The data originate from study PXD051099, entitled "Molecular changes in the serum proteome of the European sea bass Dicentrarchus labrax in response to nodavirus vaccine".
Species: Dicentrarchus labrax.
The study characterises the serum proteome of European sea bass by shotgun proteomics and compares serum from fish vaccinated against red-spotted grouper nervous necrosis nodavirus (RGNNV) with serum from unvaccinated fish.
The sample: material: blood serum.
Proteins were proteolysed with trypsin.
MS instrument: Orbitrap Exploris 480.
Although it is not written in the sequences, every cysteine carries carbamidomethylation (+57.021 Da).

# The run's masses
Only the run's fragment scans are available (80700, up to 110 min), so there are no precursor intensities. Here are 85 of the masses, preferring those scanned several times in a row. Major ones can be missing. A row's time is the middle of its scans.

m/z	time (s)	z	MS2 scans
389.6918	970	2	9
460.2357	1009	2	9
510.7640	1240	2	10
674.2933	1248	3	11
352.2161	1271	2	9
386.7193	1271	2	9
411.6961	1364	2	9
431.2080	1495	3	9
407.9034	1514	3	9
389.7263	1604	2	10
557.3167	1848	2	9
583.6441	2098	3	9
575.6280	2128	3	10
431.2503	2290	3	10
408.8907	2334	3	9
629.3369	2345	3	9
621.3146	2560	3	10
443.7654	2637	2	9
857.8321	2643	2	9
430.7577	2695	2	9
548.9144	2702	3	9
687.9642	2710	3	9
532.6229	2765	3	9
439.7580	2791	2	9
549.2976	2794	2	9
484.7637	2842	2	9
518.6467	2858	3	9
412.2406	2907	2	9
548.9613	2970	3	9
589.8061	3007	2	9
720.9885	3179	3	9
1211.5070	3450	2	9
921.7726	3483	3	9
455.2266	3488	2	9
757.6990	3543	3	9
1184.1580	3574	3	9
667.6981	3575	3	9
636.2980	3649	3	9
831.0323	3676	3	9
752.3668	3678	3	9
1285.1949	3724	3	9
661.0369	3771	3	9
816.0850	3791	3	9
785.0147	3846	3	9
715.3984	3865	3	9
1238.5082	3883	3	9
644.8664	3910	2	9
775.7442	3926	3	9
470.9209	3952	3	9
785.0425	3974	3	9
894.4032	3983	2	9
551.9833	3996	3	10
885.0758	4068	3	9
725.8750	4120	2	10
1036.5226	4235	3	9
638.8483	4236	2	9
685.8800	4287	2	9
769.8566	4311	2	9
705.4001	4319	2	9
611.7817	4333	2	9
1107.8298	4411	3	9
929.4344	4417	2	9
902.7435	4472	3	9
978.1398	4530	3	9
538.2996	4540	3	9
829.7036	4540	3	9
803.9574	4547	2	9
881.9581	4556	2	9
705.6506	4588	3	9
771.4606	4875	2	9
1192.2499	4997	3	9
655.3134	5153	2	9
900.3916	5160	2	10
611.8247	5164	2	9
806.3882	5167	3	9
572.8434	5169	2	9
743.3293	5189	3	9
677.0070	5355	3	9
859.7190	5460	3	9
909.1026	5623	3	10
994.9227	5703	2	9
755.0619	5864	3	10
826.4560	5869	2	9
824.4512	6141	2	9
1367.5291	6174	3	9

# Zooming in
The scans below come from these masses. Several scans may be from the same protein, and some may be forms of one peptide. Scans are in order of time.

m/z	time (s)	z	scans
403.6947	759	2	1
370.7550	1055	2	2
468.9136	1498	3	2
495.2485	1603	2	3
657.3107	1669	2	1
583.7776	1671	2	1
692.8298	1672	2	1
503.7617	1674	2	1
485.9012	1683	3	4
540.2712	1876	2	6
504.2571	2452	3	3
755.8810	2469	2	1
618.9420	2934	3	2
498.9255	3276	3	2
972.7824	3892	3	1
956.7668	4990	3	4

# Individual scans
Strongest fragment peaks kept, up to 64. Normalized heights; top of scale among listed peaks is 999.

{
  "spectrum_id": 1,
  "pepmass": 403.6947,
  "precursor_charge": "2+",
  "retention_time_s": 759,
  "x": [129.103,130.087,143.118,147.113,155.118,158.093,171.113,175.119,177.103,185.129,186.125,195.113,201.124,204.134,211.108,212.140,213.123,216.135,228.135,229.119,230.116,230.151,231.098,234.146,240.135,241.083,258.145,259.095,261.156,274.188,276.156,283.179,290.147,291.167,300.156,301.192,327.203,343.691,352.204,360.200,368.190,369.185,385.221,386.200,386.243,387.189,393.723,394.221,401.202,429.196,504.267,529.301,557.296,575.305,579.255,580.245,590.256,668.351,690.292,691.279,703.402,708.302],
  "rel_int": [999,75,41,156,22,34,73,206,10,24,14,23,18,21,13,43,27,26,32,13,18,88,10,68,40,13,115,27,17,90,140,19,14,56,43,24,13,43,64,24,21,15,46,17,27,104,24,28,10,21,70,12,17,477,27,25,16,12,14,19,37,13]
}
Fragment ions: no assignments
Proposed peptide: unknown

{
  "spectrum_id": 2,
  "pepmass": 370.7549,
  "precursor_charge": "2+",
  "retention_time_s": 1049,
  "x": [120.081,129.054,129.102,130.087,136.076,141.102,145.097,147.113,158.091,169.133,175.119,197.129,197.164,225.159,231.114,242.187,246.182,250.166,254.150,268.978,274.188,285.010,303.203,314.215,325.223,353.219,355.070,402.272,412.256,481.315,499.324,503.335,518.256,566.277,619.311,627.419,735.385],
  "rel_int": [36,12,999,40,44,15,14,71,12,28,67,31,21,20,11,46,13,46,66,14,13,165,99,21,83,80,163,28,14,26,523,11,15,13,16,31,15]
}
Fragment ions: {"y1 +K": 147.113, "y2 +V": 246.182, "y3 +G": 303.203, "y4 +V": 402.272, "y5 +P": 499.324, "y5^2": 250.166, "y6 +K": 627.419, "y6^2": 314.215, "b2 +LK": 242.187, "y1-18": 129.102, "y1-17": 130.087, "b2-17": 225.159, "internal PVG": 254.150, "internal KPV": 325.223, "internal PVGV": 353.219}
Proposed peptide: LKPVGVK (confidence 0.99)

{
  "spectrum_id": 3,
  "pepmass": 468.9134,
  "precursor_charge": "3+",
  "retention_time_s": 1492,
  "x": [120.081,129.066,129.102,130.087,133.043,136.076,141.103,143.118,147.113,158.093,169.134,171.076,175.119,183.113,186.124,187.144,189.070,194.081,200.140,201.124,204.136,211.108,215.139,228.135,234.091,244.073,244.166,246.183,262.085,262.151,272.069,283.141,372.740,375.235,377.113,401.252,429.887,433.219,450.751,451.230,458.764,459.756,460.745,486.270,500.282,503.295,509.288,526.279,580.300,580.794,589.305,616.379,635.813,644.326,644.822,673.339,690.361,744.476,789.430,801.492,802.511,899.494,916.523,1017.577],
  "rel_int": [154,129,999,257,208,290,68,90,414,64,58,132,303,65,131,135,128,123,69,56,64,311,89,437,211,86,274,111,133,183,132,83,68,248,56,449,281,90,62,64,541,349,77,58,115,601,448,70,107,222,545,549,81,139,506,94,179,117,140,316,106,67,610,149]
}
Fragment ions: {"y1 +R": 175.119, "y2 +S": 262.151, "y3 +L": 375.235, "y4 +Q": 503.295, "y5 +I": 616.379, "y6 +K": 744.476, "y6^2": 372.740, "y7 +G": 801.492, "y7^2": 401.252, "y8 +N[+0.9840]": 916.523, "y8^2": 458.764, "y9 +T": 1017.577, "y9^2": 509.288, "y10^2 +C": 589.305, "b2 +VQ": 228.135, "y1-17": 158.093, "y4-17": 486.270, "y8-17": 899.494, "y9-18^2": 500.282, "y10-18^2": 580.300, "y10-17^2": 580.794, "y11-18^2": 644.326, "y11-17^2": 644.822, "b2-17": 211.108, "a2": 200.140, "internal LS-18": 183.113, "internal GK": 186.124, "internal LS": 201.124, "internal CT-28": 234.091, "internal CT-18": 244.073, "internal CT": 262.085, "internal CTN[+0.9840]": 377.113, "imm. C(cam)": 133.043}
Proposed peptide: VQCTN[+0.9840]GKIQLSR (confidence 0.99)

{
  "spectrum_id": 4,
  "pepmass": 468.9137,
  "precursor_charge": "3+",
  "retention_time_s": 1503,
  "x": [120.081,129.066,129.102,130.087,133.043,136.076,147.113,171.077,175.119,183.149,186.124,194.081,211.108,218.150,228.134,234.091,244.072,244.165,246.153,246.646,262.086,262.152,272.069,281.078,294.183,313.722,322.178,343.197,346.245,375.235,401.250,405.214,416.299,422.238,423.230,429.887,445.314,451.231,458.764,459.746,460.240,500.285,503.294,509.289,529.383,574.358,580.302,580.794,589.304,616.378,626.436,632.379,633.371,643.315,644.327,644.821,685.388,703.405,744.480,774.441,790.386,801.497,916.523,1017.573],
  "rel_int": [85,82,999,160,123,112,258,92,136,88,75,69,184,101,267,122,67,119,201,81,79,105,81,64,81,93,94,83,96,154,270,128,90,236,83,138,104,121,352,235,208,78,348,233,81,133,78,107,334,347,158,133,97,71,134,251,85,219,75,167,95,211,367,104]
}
Same precursor as scan 3 and at about the same time. Recurring here: that scan's y6, y7, y7^2, y8, y8^2, y9, y9^2 and y10^2.
Fragment ions: {"y1 +R": 175.119, "y2 +S": 262.152, "y3 +L": 375.235, "y4 +Q": 503.294, "y5 +I": 616.378, "y6 +K": 744.480, "y7 +G": 801.497, "y7^2": 401.250, "y8 +N[+0.9840]": 916.523, "y8^2": 458.764, "y9 +T": 1017.573, "y9^2": 509.289, "y10^2 +C": 589.304, "b2 +VQ": 228.134, "y9-18^2": 500.285, "y10-18^2": 580.302, "y10-17^2": 580.794, "y11-18^2": 644.327, "y11-17^2": 644.821, "b2-17": 211.108, "internal GK": 186.124, "internal CT-28": 234.091, "internal CT": 262.086, "imm. C(cam)": 133.043}
Proposed peptide: VQCTN[+0.9840]GKIQLSR (confidence 0.99)

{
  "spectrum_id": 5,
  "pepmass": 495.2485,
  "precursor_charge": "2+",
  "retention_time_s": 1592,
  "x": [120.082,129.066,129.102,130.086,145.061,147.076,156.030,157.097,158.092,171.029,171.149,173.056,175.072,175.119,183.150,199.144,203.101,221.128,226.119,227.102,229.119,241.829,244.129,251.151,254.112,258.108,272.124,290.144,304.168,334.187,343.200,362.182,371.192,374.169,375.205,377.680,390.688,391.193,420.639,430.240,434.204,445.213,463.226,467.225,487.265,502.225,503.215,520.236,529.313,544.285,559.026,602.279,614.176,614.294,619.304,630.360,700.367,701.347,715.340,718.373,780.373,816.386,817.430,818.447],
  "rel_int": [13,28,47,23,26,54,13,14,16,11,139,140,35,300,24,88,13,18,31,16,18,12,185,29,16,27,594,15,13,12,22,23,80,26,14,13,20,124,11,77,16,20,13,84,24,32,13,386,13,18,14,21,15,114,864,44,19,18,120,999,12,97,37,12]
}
Fragment ions: {"y1 +R": 175.119, "y2 +D": 290.144, "y3 +T": 391.193, "y4 +E": 520.236, "y5 +V": 619.304, "y6 +V": 718.373, "b2 +DG": 173.056, "b3 +V": 272.124, "b4 +V": 371.192, "y1-17": 158.092, "y3-17": 374.169, "y4-18": 502.225, "y4-17": 503.215, "y5-17": 602.279, "y6-18": 700.367, "y6-17": 701.347, "b3-18": 254.112, "a2": 145.061, "a3": 244.129, "a4": 343.200, "internal GV-28": 129.102, "internal GV": 157.097, "internal VV-28": 171.149, "internal VV": 199.144, "internal VE": 229.119}
Proposed peptide: DGVVVETDR (confidence 0.99)
Apparently also in the isolation window: SSTTFYER [z=2] - b2 175.072, y3 467.225, y4 614.294, y5 715.340, y6 816.386

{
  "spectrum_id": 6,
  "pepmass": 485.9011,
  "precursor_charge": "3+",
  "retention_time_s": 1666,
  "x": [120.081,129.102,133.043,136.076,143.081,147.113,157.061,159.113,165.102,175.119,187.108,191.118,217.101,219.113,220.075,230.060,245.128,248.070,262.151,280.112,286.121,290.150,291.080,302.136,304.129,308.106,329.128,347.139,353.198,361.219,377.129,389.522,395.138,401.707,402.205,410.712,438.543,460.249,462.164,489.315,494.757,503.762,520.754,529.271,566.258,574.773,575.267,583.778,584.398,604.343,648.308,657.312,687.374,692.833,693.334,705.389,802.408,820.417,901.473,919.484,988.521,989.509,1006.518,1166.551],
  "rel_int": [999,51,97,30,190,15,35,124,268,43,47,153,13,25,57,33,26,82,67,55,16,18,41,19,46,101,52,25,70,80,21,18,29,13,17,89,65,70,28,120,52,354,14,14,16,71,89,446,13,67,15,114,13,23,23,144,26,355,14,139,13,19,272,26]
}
Fragment ions: {"y1 +R": 175.119, "y2 +S": 262.151, "y3 +V": 361.219, "y4 +K": 489.315, "y5 +D": 604.343, "y6 +T": 705.389, "y6^2": 353.198, "y7 +D": 820.417, "y7^2": 410.712, "y8 +V": 919.484, "y8^2": 460.249, "y9 +S": 1006.518, "y9^2": 503.762, "y10 +C": 1166.551, "y10^2": 583.778, "y10^3": 389.522, "y11^2 +F": 657.312, "y11^3": 438.543, "y12^2 +A": 692.833, "b2 +AA": 143.081, "b3 +F": 290.150, "y6-18": 687.374, "y7-18": 802.408, "y7-18^2": 401.707, "y8-18": 901.473, "y9-18^2": 494.757, "y10-18^2": 574.773, "y10-17^2": 575.267, "y11-18^2": 648.308, "internal SV-28": 159.113, "internal SV": 187.108, "internal AF-28": 191.118, "internal AF": 219.113, "internal CS-28": 220.075, "internal CS-18": 230.060, "internal CS": 248.070, "internal FC-28": 280.112, "internal SVD": 302.136, "internal FC": 308.106, "internal CSV-18": 329.128, "internal CSV": 347.139, "internal FCS-18": 377.129, "internal FCS": 395.138, "internal CSVD": 462.164, "imm. F": 120.081, "imm. C(cam)": 133.043, "y12^2 M+1": 693.334}
Proposed peptide: AAFCSVDTDKVSR (confidence 0.99)

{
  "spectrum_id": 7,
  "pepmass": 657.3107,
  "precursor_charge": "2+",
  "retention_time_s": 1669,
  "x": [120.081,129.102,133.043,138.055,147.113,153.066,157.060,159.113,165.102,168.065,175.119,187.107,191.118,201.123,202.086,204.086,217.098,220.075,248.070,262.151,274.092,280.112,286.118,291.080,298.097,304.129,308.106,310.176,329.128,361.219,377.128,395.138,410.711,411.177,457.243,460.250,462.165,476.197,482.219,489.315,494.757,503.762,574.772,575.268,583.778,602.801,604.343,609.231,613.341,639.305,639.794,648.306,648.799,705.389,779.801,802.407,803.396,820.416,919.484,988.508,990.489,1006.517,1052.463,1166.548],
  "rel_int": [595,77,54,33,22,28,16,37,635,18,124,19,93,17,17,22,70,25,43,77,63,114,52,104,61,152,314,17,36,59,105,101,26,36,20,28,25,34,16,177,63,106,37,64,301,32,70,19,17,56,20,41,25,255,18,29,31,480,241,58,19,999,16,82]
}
Relative to scan 6, this peptide measures about 142.07 Da lighter. Recurring here: that scan's y7, y7^2, y8, y8^2, y9, y9^2, y10 and y10^2.
Fragment ions: {"y1 +R": 175.119, "y2 +S": 262.151, "y3 +V": 361.219, "y4 +K": 489.315, "y5 +D": 604.343, "y6 +T": 705.389, "y7 +D": 820.416, "y7^2": 410.711, "y8 +V": 919.484, "y8^2": 460.250, "y9 +S": 1006.517, "y9^2": 503.762, "y10 +C": 1166.548, "y10^2": 583.778, "b2 +FC": 308.106, "b3 +S": 395.138, "b5 +VD": 609.231, "b9": 1052.463, "y7-18": 802.407, "y7-17": 803.396, "y9-18": 988.508, "y9-18^2": 494.757, "y10-18^2": 574.772, "y10-17^2": 575.268, "b3-18": 377.128, "b4-18": 476.197, "a2": 280.112, "prec-18^2": 648.306, "prec-17^2": 648.799, "internal SV-28": 159.113, "internal SV": 187.107, "internal CS-28": 220.075, "internal CS": 248.070, "internal CSVD": 462.165, "imm. F": 120.081, "imm. C(cam)": 133.043}
Proposed peptide: FCSVDTDKVSR (confidence 0.99)

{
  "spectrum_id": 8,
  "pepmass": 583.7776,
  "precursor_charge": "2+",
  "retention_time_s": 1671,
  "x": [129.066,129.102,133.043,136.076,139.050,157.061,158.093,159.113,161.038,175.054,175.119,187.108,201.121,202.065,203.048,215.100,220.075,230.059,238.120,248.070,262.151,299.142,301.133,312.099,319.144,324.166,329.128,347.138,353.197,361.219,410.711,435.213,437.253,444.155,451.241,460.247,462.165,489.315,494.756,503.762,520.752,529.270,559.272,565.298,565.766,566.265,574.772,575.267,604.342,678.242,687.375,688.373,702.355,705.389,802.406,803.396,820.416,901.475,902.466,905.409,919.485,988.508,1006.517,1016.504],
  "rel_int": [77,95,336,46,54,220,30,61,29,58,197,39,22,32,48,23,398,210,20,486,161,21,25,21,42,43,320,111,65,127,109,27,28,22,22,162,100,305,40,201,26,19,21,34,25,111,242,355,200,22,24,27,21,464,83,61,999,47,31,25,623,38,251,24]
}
Compared with scan 7, this peptide measures about 147.07 Da lighter. Recurring here: that scan's y5, y6, y7, y7^2, y8, y8^2, y9 and y9^2. Moved by the same mass: scan 7's b3 to 248.070 (b2 here), b5 to 462.165 (b4 here), b9 to 905.409 (b8 here).
Fragment ions: {"y1 +R": 175.119, "y2 +S": 262.151, "y3 +V": 361.219, "y4 +K": 489.315, "y5 +D": 604.342, "y6 +T": 705.389, "y6^2": 353.197, "y7 +D": 820.416, "y7^2": 410.711, "y8 +V": 919.485, "y8^2": 460.247, "y9 +S": 1006.517, "y9^2": 503.762, "b2 +CS": 248.070, "b3 +V": 347.138, "b4 +D": 462.165, "b6 +TD": 678.242, "b8 +KV": 905.409, "y1-17": 158.093, "y6-18": 687.375, "y7-18": 802.406, "y7-17": 803.396, "y8-18": 901.475, "y8-17": 902.466, "y8-18^2": 451.241, "y9-18": 988.508, "y9-18^2": 494.756, "b2-18": 230.059, "b3-18": 329.128, "b4-18": 444.155, "a1": 133.043, "a2": 220.075, "a3": 319.144, "prec-18^2": 574.772, "prec-17^2": 575.267, "internal SV-28": 159.113, "internal SV": 187.108}
Proposed peptide: CSVDTDKVSR (confidence 0.99)

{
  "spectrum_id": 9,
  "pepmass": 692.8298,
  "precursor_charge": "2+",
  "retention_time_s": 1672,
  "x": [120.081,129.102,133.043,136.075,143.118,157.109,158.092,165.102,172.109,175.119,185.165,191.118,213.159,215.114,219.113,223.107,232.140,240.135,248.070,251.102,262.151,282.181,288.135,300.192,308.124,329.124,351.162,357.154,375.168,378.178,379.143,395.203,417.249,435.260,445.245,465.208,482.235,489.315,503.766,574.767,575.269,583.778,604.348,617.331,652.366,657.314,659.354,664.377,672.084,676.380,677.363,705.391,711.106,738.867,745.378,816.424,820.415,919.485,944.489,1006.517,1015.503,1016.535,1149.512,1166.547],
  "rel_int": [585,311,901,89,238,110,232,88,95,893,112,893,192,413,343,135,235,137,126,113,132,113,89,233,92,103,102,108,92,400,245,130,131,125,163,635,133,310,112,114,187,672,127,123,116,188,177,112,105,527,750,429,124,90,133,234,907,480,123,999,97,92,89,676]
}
Compared with scan 6, this peptide measures about 71.04 Da lighter. The peaks in common include scan 6's y6, y7, y8, y9, y9^2, y10, y10^2 and y11^2. Shifted by that mass: scan 6's b3 to 219.113 (b2 here).
Fragment ions: {"y1 +R": 175.119, "y2 +S": 262.151, "y4 +KV": 489.315, "y6 +TD": 705.391, "y7 +D": 820.415, "y8 +V": 919.485, "y9 +S": 1006.517, "y9^2": 503.766, "y10 +C": 1166.547, "y10^2": 583.778, "y11^2 +F": 657.314, "b2 +AF": 219.113, "b3 +C": 379.143, "y1-18": 157.109, "y1-17": 158.092, "y10-17": 1149.512, "y10-18^2": 574.767, "y10-17^2": 575.269, "a2": 191.118, "internal CS": 248.070, "imm. F": 120.081, "imm. C(cam)": 133.043}
Proposed peptide: AFCSVDTDKVSR (confidence 0.99)

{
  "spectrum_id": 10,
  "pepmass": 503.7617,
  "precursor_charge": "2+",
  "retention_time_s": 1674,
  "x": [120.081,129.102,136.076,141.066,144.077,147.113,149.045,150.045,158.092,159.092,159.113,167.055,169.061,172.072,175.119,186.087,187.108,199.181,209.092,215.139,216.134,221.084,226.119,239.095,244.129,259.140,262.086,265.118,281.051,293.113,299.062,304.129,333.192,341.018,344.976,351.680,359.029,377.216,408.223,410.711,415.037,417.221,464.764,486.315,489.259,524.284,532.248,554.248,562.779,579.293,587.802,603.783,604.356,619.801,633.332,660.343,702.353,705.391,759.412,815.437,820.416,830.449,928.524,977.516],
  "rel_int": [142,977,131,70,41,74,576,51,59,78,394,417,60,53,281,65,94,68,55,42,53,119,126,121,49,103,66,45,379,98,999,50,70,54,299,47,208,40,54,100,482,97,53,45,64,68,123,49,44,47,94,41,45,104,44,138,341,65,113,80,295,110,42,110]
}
Fragment ions: {"y1 +R": 175.119, "y6": 705.391, "y7 +D": 820.416, "y7^2": 410.711, "b2 +SV": 187.108, "y1-17": 158.092, "a2": 159.113}
Proposed peptide: SVDTDKVSR (confidence 0.30)

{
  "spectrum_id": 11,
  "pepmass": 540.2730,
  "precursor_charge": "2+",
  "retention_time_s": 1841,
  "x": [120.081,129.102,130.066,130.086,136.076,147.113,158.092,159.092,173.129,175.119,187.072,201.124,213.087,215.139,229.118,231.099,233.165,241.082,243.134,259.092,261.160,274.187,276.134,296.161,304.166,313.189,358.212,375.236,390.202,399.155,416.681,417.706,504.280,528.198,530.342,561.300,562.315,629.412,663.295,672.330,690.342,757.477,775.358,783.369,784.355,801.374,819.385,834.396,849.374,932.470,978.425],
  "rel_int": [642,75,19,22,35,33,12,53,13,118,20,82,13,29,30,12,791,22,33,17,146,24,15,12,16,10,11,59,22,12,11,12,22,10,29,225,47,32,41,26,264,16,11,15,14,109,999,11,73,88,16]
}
Fragment ions: {"y1 +R": 175.119, "y2 +V": 274.187, "y3 +T": 375.236, "y4 +E": 504.280, "y5 +G": 561.300, "y6 +E": 690.342, "y7 +E": 819.385, "y8 +I": 932.470, "b2 +FI": 261.160, "b3 +E": 390.202, "y1-17": 158.092, "y3-17": 358.212, "y6-18": 672.330, "y7-18": 801.374, "a2": 233.165, "internal TV-28": 173.129, "internal EG": 187.072, "internal TV": 201.124, "internal ET-18": 213.087, "internal IE-28": 215.139, "internal ET": 231.099, "internal EE-18": 241.082, "internal IE": 243.134, "internal EE": 259.092, "imm. F": 120.081}
Proposed peptide: FIEEGETVR (confidence 0.99)

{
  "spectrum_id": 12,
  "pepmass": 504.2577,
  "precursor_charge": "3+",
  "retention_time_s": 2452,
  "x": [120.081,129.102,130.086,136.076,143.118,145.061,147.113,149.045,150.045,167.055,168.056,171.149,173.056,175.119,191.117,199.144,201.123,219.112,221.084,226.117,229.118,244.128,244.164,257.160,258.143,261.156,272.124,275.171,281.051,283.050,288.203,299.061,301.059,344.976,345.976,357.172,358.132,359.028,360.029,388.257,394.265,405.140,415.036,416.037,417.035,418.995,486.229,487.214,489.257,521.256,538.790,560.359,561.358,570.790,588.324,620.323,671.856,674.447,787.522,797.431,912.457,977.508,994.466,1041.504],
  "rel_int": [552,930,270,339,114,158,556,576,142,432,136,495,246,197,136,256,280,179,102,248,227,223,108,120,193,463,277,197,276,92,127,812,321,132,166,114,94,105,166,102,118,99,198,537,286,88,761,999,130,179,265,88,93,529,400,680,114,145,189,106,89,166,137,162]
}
Relative to scan 5, this peptide measures about 521.27 Da heavier. Recurring here: scan 5's b2 and b3. Shifted by that mass: that scan's y3 to 912.457 (y7 here), y4 to 1041.504 (y8 here).
Fragment ions: {"y1 +K": 147.113, "y7": 912.457, "y8 +E": 1041.504, "y8^2": 521.256, "y9^2 +V": 570.790, "y10^2 +V": 620.323, "b2 +DG": 173.056, "b3 +V": 272.124, "y1-18": 129.102, "y1-17": 130.086, "y8-64": 977.508, "y8-64^2": 489.257, "y9-64^2": 538.790, "y10-64^2": 588.324, "a2": 145.061, "a3": 244.128, "imm. F": 120.081}
Proposed peptide: DGVVVETDRM[+15.9949]FVK (confidence 0.99)

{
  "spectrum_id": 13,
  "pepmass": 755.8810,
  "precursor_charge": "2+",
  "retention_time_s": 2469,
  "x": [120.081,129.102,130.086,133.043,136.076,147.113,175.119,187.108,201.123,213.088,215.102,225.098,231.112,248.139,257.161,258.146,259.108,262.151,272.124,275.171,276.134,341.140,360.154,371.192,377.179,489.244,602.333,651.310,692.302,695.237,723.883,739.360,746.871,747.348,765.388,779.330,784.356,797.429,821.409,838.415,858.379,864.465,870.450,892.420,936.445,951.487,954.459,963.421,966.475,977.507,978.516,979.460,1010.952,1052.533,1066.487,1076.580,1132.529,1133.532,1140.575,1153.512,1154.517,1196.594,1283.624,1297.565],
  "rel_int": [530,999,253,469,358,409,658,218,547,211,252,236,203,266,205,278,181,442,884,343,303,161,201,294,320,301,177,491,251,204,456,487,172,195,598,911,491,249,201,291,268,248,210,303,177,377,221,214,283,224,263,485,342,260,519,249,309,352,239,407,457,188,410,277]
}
Against scan 5, this peptide measures about 521.26 Da heavier. Recurring here: scan 5's b3 and b4. Shifted by that mass: that scan's y5 to 1140.575 (y9 here).
Fragment ions: {"y1 +K": 147.113, "y9": 1140.575, "b3 +DGV": 272.124, "b4 +V": 371.192, "y1-18": 129.102, "y1-17": 130.086, "y8-64": 977.507, "y9-64": 1076.580, "b9-17": 954.459, "prec-64^2": 723.883, "prec-18^2": 746.871, "imm. F": 120.081, "y8-64 M+1": 978.516}
Proposed peptide: DGVVVETDRM[+15.9949]FVK (confidence 0.90)
Apparently also in the isolation window: EVSGSTSVYLGQER [z=2] - y1 175.119, y4 489.244, b8 747.348, y6 765.388, y8 951.487, y9 1052.533, y11 1196.594, y12 1283.624

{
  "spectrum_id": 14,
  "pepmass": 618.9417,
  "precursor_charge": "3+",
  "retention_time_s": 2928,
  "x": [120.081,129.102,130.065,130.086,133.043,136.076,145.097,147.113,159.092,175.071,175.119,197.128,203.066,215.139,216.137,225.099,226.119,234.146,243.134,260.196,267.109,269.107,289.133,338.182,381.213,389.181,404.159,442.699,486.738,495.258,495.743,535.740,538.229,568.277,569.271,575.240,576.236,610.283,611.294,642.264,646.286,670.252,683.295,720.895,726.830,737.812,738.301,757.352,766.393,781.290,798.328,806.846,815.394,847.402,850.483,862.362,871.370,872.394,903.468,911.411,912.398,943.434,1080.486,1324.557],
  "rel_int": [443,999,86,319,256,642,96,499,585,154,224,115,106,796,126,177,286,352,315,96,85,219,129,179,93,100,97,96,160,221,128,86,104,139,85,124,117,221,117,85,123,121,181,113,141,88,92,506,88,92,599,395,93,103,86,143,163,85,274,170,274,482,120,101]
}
Fragment ions: {"y1 +K": 147.113, "y2 +S": 234.146, "y3 +F": 381.213, "y4 +N": 495.258, "y5 +D": 610.283, "y6 +F": 757.352, "y7 +W": 943.434, "y8 +H": 1080.486, "y10 +DE": 1324.557, "y11^2 +K": 726.830, "y12^2 +C": 806.846, "y13^2 +E": 871.370, "b2 +LE": 243.134, "b5 +CKD": 646.286, "b11^2": 737.812, "y1-18": 129.102, "y1-17": 130.086, "y2-18": 216.137, "y12-17^2": 798.328, "y13-18^2": 862.362, "a2": 215.139, "internal EH": 267.109, "internal CK": 289.133, "internal CKD": 404.159, "imm. F": 120.081, "imm. C(cam)": 133.043, "imm. W": 159.092}
Proposed peptide: LECKDEHWFDNFSK (confidence 0.99)

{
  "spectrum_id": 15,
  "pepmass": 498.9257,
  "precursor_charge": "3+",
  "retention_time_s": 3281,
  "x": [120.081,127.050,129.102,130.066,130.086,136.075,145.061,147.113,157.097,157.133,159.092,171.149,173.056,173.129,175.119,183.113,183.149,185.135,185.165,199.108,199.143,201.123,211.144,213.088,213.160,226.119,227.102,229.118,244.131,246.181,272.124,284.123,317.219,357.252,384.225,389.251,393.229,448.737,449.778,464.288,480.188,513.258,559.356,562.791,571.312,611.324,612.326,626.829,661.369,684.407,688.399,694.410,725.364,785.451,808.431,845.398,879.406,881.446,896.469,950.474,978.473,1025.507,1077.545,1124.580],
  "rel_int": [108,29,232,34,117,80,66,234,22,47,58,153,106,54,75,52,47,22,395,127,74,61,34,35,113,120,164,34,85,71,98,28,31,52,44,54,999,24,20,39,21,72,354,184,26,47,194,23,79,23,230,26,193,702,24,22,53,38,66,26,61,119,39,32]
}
Against scan 13, this peptide measures about 15.99 Da lighter. Recurring here: scan 13's b3 and y1. Shifted by that mass: scan 13's y9 to 1124.580.
Fragment ions: {"y1 +K": 147.113, "y2 +V": 246.181, "y7": 896.469, "y7^2": 448.737, "y8 +E": 1025.507, "y8^2": 513.258, "y9 +V": 1124.580, "y9^2": 562.791, "y10^2 +V": 612.326, "b2 +DG": 173.056, "b3 +V": 272.124, "y1-18": 129.102, "y1-17": 130.086, "a2": 145.061, "a3": 244.131, "imm. F": 120.081}
Proposed peptide: DGVVVETDRMFVK (confidence 0.99)

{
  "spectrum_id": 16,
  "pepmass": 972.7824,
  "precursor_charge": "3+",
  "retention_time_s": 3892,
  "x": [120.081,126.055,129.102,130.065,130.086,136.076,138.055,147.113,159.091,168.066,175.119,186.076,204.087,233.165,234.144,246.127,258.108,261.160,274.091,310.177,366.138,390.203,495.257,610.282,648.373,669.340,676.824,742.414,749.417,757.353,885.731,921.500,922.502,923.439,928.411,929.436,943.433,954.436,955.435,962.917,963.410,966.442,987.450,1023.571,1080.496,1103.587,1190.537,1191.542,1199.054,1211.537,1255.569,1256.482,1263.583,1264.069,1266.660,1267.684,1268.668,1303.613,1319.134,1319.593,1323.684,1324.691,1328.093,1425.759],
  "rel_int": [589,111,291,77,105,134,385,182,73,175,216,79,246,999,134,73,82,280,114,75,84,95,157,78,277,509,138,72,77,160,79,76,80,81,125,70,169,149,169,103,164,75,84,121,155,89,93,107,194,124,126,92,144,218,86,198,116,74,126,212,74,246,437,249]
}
Fragment ions: {"y1 +K": 147.113, "y2 +S": 234.144, "y4 +NF": 495.257, "y5 +D": 610.282, "y6 +F": 757.353, "y7 +W": 943.433, "y8 +H": 1080.496, "y19^2": 1199.054, "y20^2 +E": 1263.583, "y21^2 +E": 1328.093, "y21^3": 885.731, "b2 +FI": 261.160, "b3 +E": 390.203, "y1-18": 129.102, "y1-17": 130.086, "y19-17^2": 1190.537, "y21-17^2": 1319.593, "a2": 233.165, "prec-18^3": 966.442, "imm. F": 120.081, "imm. W": 159.091}
Proposed peptide: FIEEGETVRLECKDEHWFDNFSK as its M+1 isotope (confidence 0.90)

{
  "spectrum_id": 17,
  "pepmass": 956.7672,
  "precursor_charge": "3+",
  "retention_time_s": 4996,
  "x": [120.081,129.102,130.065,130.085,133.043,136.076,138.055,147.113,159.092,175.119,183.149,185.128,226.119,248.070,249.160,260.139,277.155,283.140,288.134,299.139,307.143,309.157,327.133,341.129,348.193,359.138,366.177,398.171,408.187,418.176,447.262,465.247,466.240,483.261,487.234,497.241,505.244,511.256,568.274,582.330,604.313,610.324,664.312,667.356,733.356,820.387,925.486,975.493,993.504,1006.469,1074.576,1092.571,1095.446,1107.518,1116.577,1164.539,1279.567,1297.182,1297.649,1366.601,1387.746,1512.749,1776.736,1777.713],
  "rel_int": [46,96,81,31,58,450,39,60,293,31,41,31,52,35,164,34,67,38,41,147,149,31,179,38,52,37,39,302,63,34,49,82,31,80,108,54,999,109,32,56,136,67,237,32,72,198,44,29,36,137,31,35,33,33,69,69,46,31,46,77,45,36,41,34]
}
Fragment ions: {"y1 +K": 147.113, "y2 +C": 307.143, "y3 +T": 408.187, "y4 +P": 505.244, "y5 +V": 604.313, "y6 +E": 733.356, "y7 +S": 820.387, "y8 +W": 1006.469, "y9 +T": 1107.518, "y10 +G": 1164.539, "y11 +D": 1279.567, "y12 +S": 1366.601, "y15 +SCY": 1776.736, "b2 +YY": 327.133, "b3 +A": 398.171, "b4 +L": 511.256, "b5 +V": 610.324, "b9": 993.504, "b10 +V": 1092.571, "y1-18": 129.102, "y1-17": 130.085, "y4-18": 487.234, "b9-18": 975.493, "a2": 299.139, "a4": 483.261, "a5": 582.330, "internal AL": 185.128, "internal PQ": 226.119, "internal SC": 248.070, "internal TW-28": 260.139, "internal GPQ": 283.140, "internal TW": 288.134, "internal PTC-18": 341.129, "internal YAL": 348.193, "internal PTC": 359.138, "internal YALV": 447.262, "imm. C(cam)": 133.043, "imm. Y": 136.076, "imm. W": 159.092}
Proposed peptide: YYALVGPQTVSCYSDGTWSEVPTCK (confidence 0.99)

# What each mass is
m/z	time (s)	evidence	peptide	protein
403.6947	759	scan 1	not assigned	-
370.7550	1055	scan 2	LKPVGVK	Sushi domain-containing protein (A0A8P4GD71)
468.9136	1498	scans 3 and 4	VQCTN[+0.9840]GKIQLSR	Sushi domain-containing protein (A0A8P4GD71)
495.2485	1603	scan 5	DGVVVETDR	Sushi domain-containing protein (A0A8P4GD71)
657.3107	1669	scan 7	FCSVDTDKVSR	Sushi domain-containing protein (A0A8P4GD71)
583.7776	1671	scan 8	CSVDTDKVSR	Sushi domain-containing protein (A0A8P4GD71)
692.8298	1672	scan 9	AFCSVDTDKVSR	Sushi domain-containing protein (A0A8P4GD71)
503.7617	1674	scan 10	SVDTDKVSR (only a guess)	Sushi domain-containing protein (A0A8P4GD71), if the peptide is right
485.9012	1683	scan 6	AAFCSVDTDKVSR	Sushi domain-containing protein (A0A8P4GD71)
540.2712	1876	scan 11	FIEEGETVR	Sushi domain-containing protein (A0A8P4GD71)
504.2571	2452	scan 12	DGVVVETDRM[+15.9949]FVK	Sushi domain-containing protein (A0A8P4GD71)
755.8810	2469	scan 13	DGVVVETDRM[+15.9949]FVK	Sushi domain-containing protein (A0A8P4GD71)
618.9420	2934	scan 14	LECKDEHWFDNFSK	Sushi domain-containing protein (A0A8P4GD71)
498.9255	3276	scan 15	DGVVVETDRMFVK	Sushi domain-containing protein (A0A8P4GD71)
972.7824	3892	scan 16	FIEEGETVRLECKDEHWFDNFSK as its M+1 isotope	Sushi domain-containing protein (A0A8P4GD71)
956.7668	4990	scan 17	YYALVGPQTVSCYSDGTWSEVPTCK	Sushi domain-containing protein (A0A8P4GD71)

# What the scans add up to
- Scans 2, 3, 4, 5, 6, 7, 8, 9, 11, 12, 13, 14, 15, 16 and 17: 12 peptides of Sushi domain-containing protein (LOC127362481, A0A8P4GD71). These scans cover residues 267-279 and 285-364 of its 382 residues. Scan 10 may belong here too.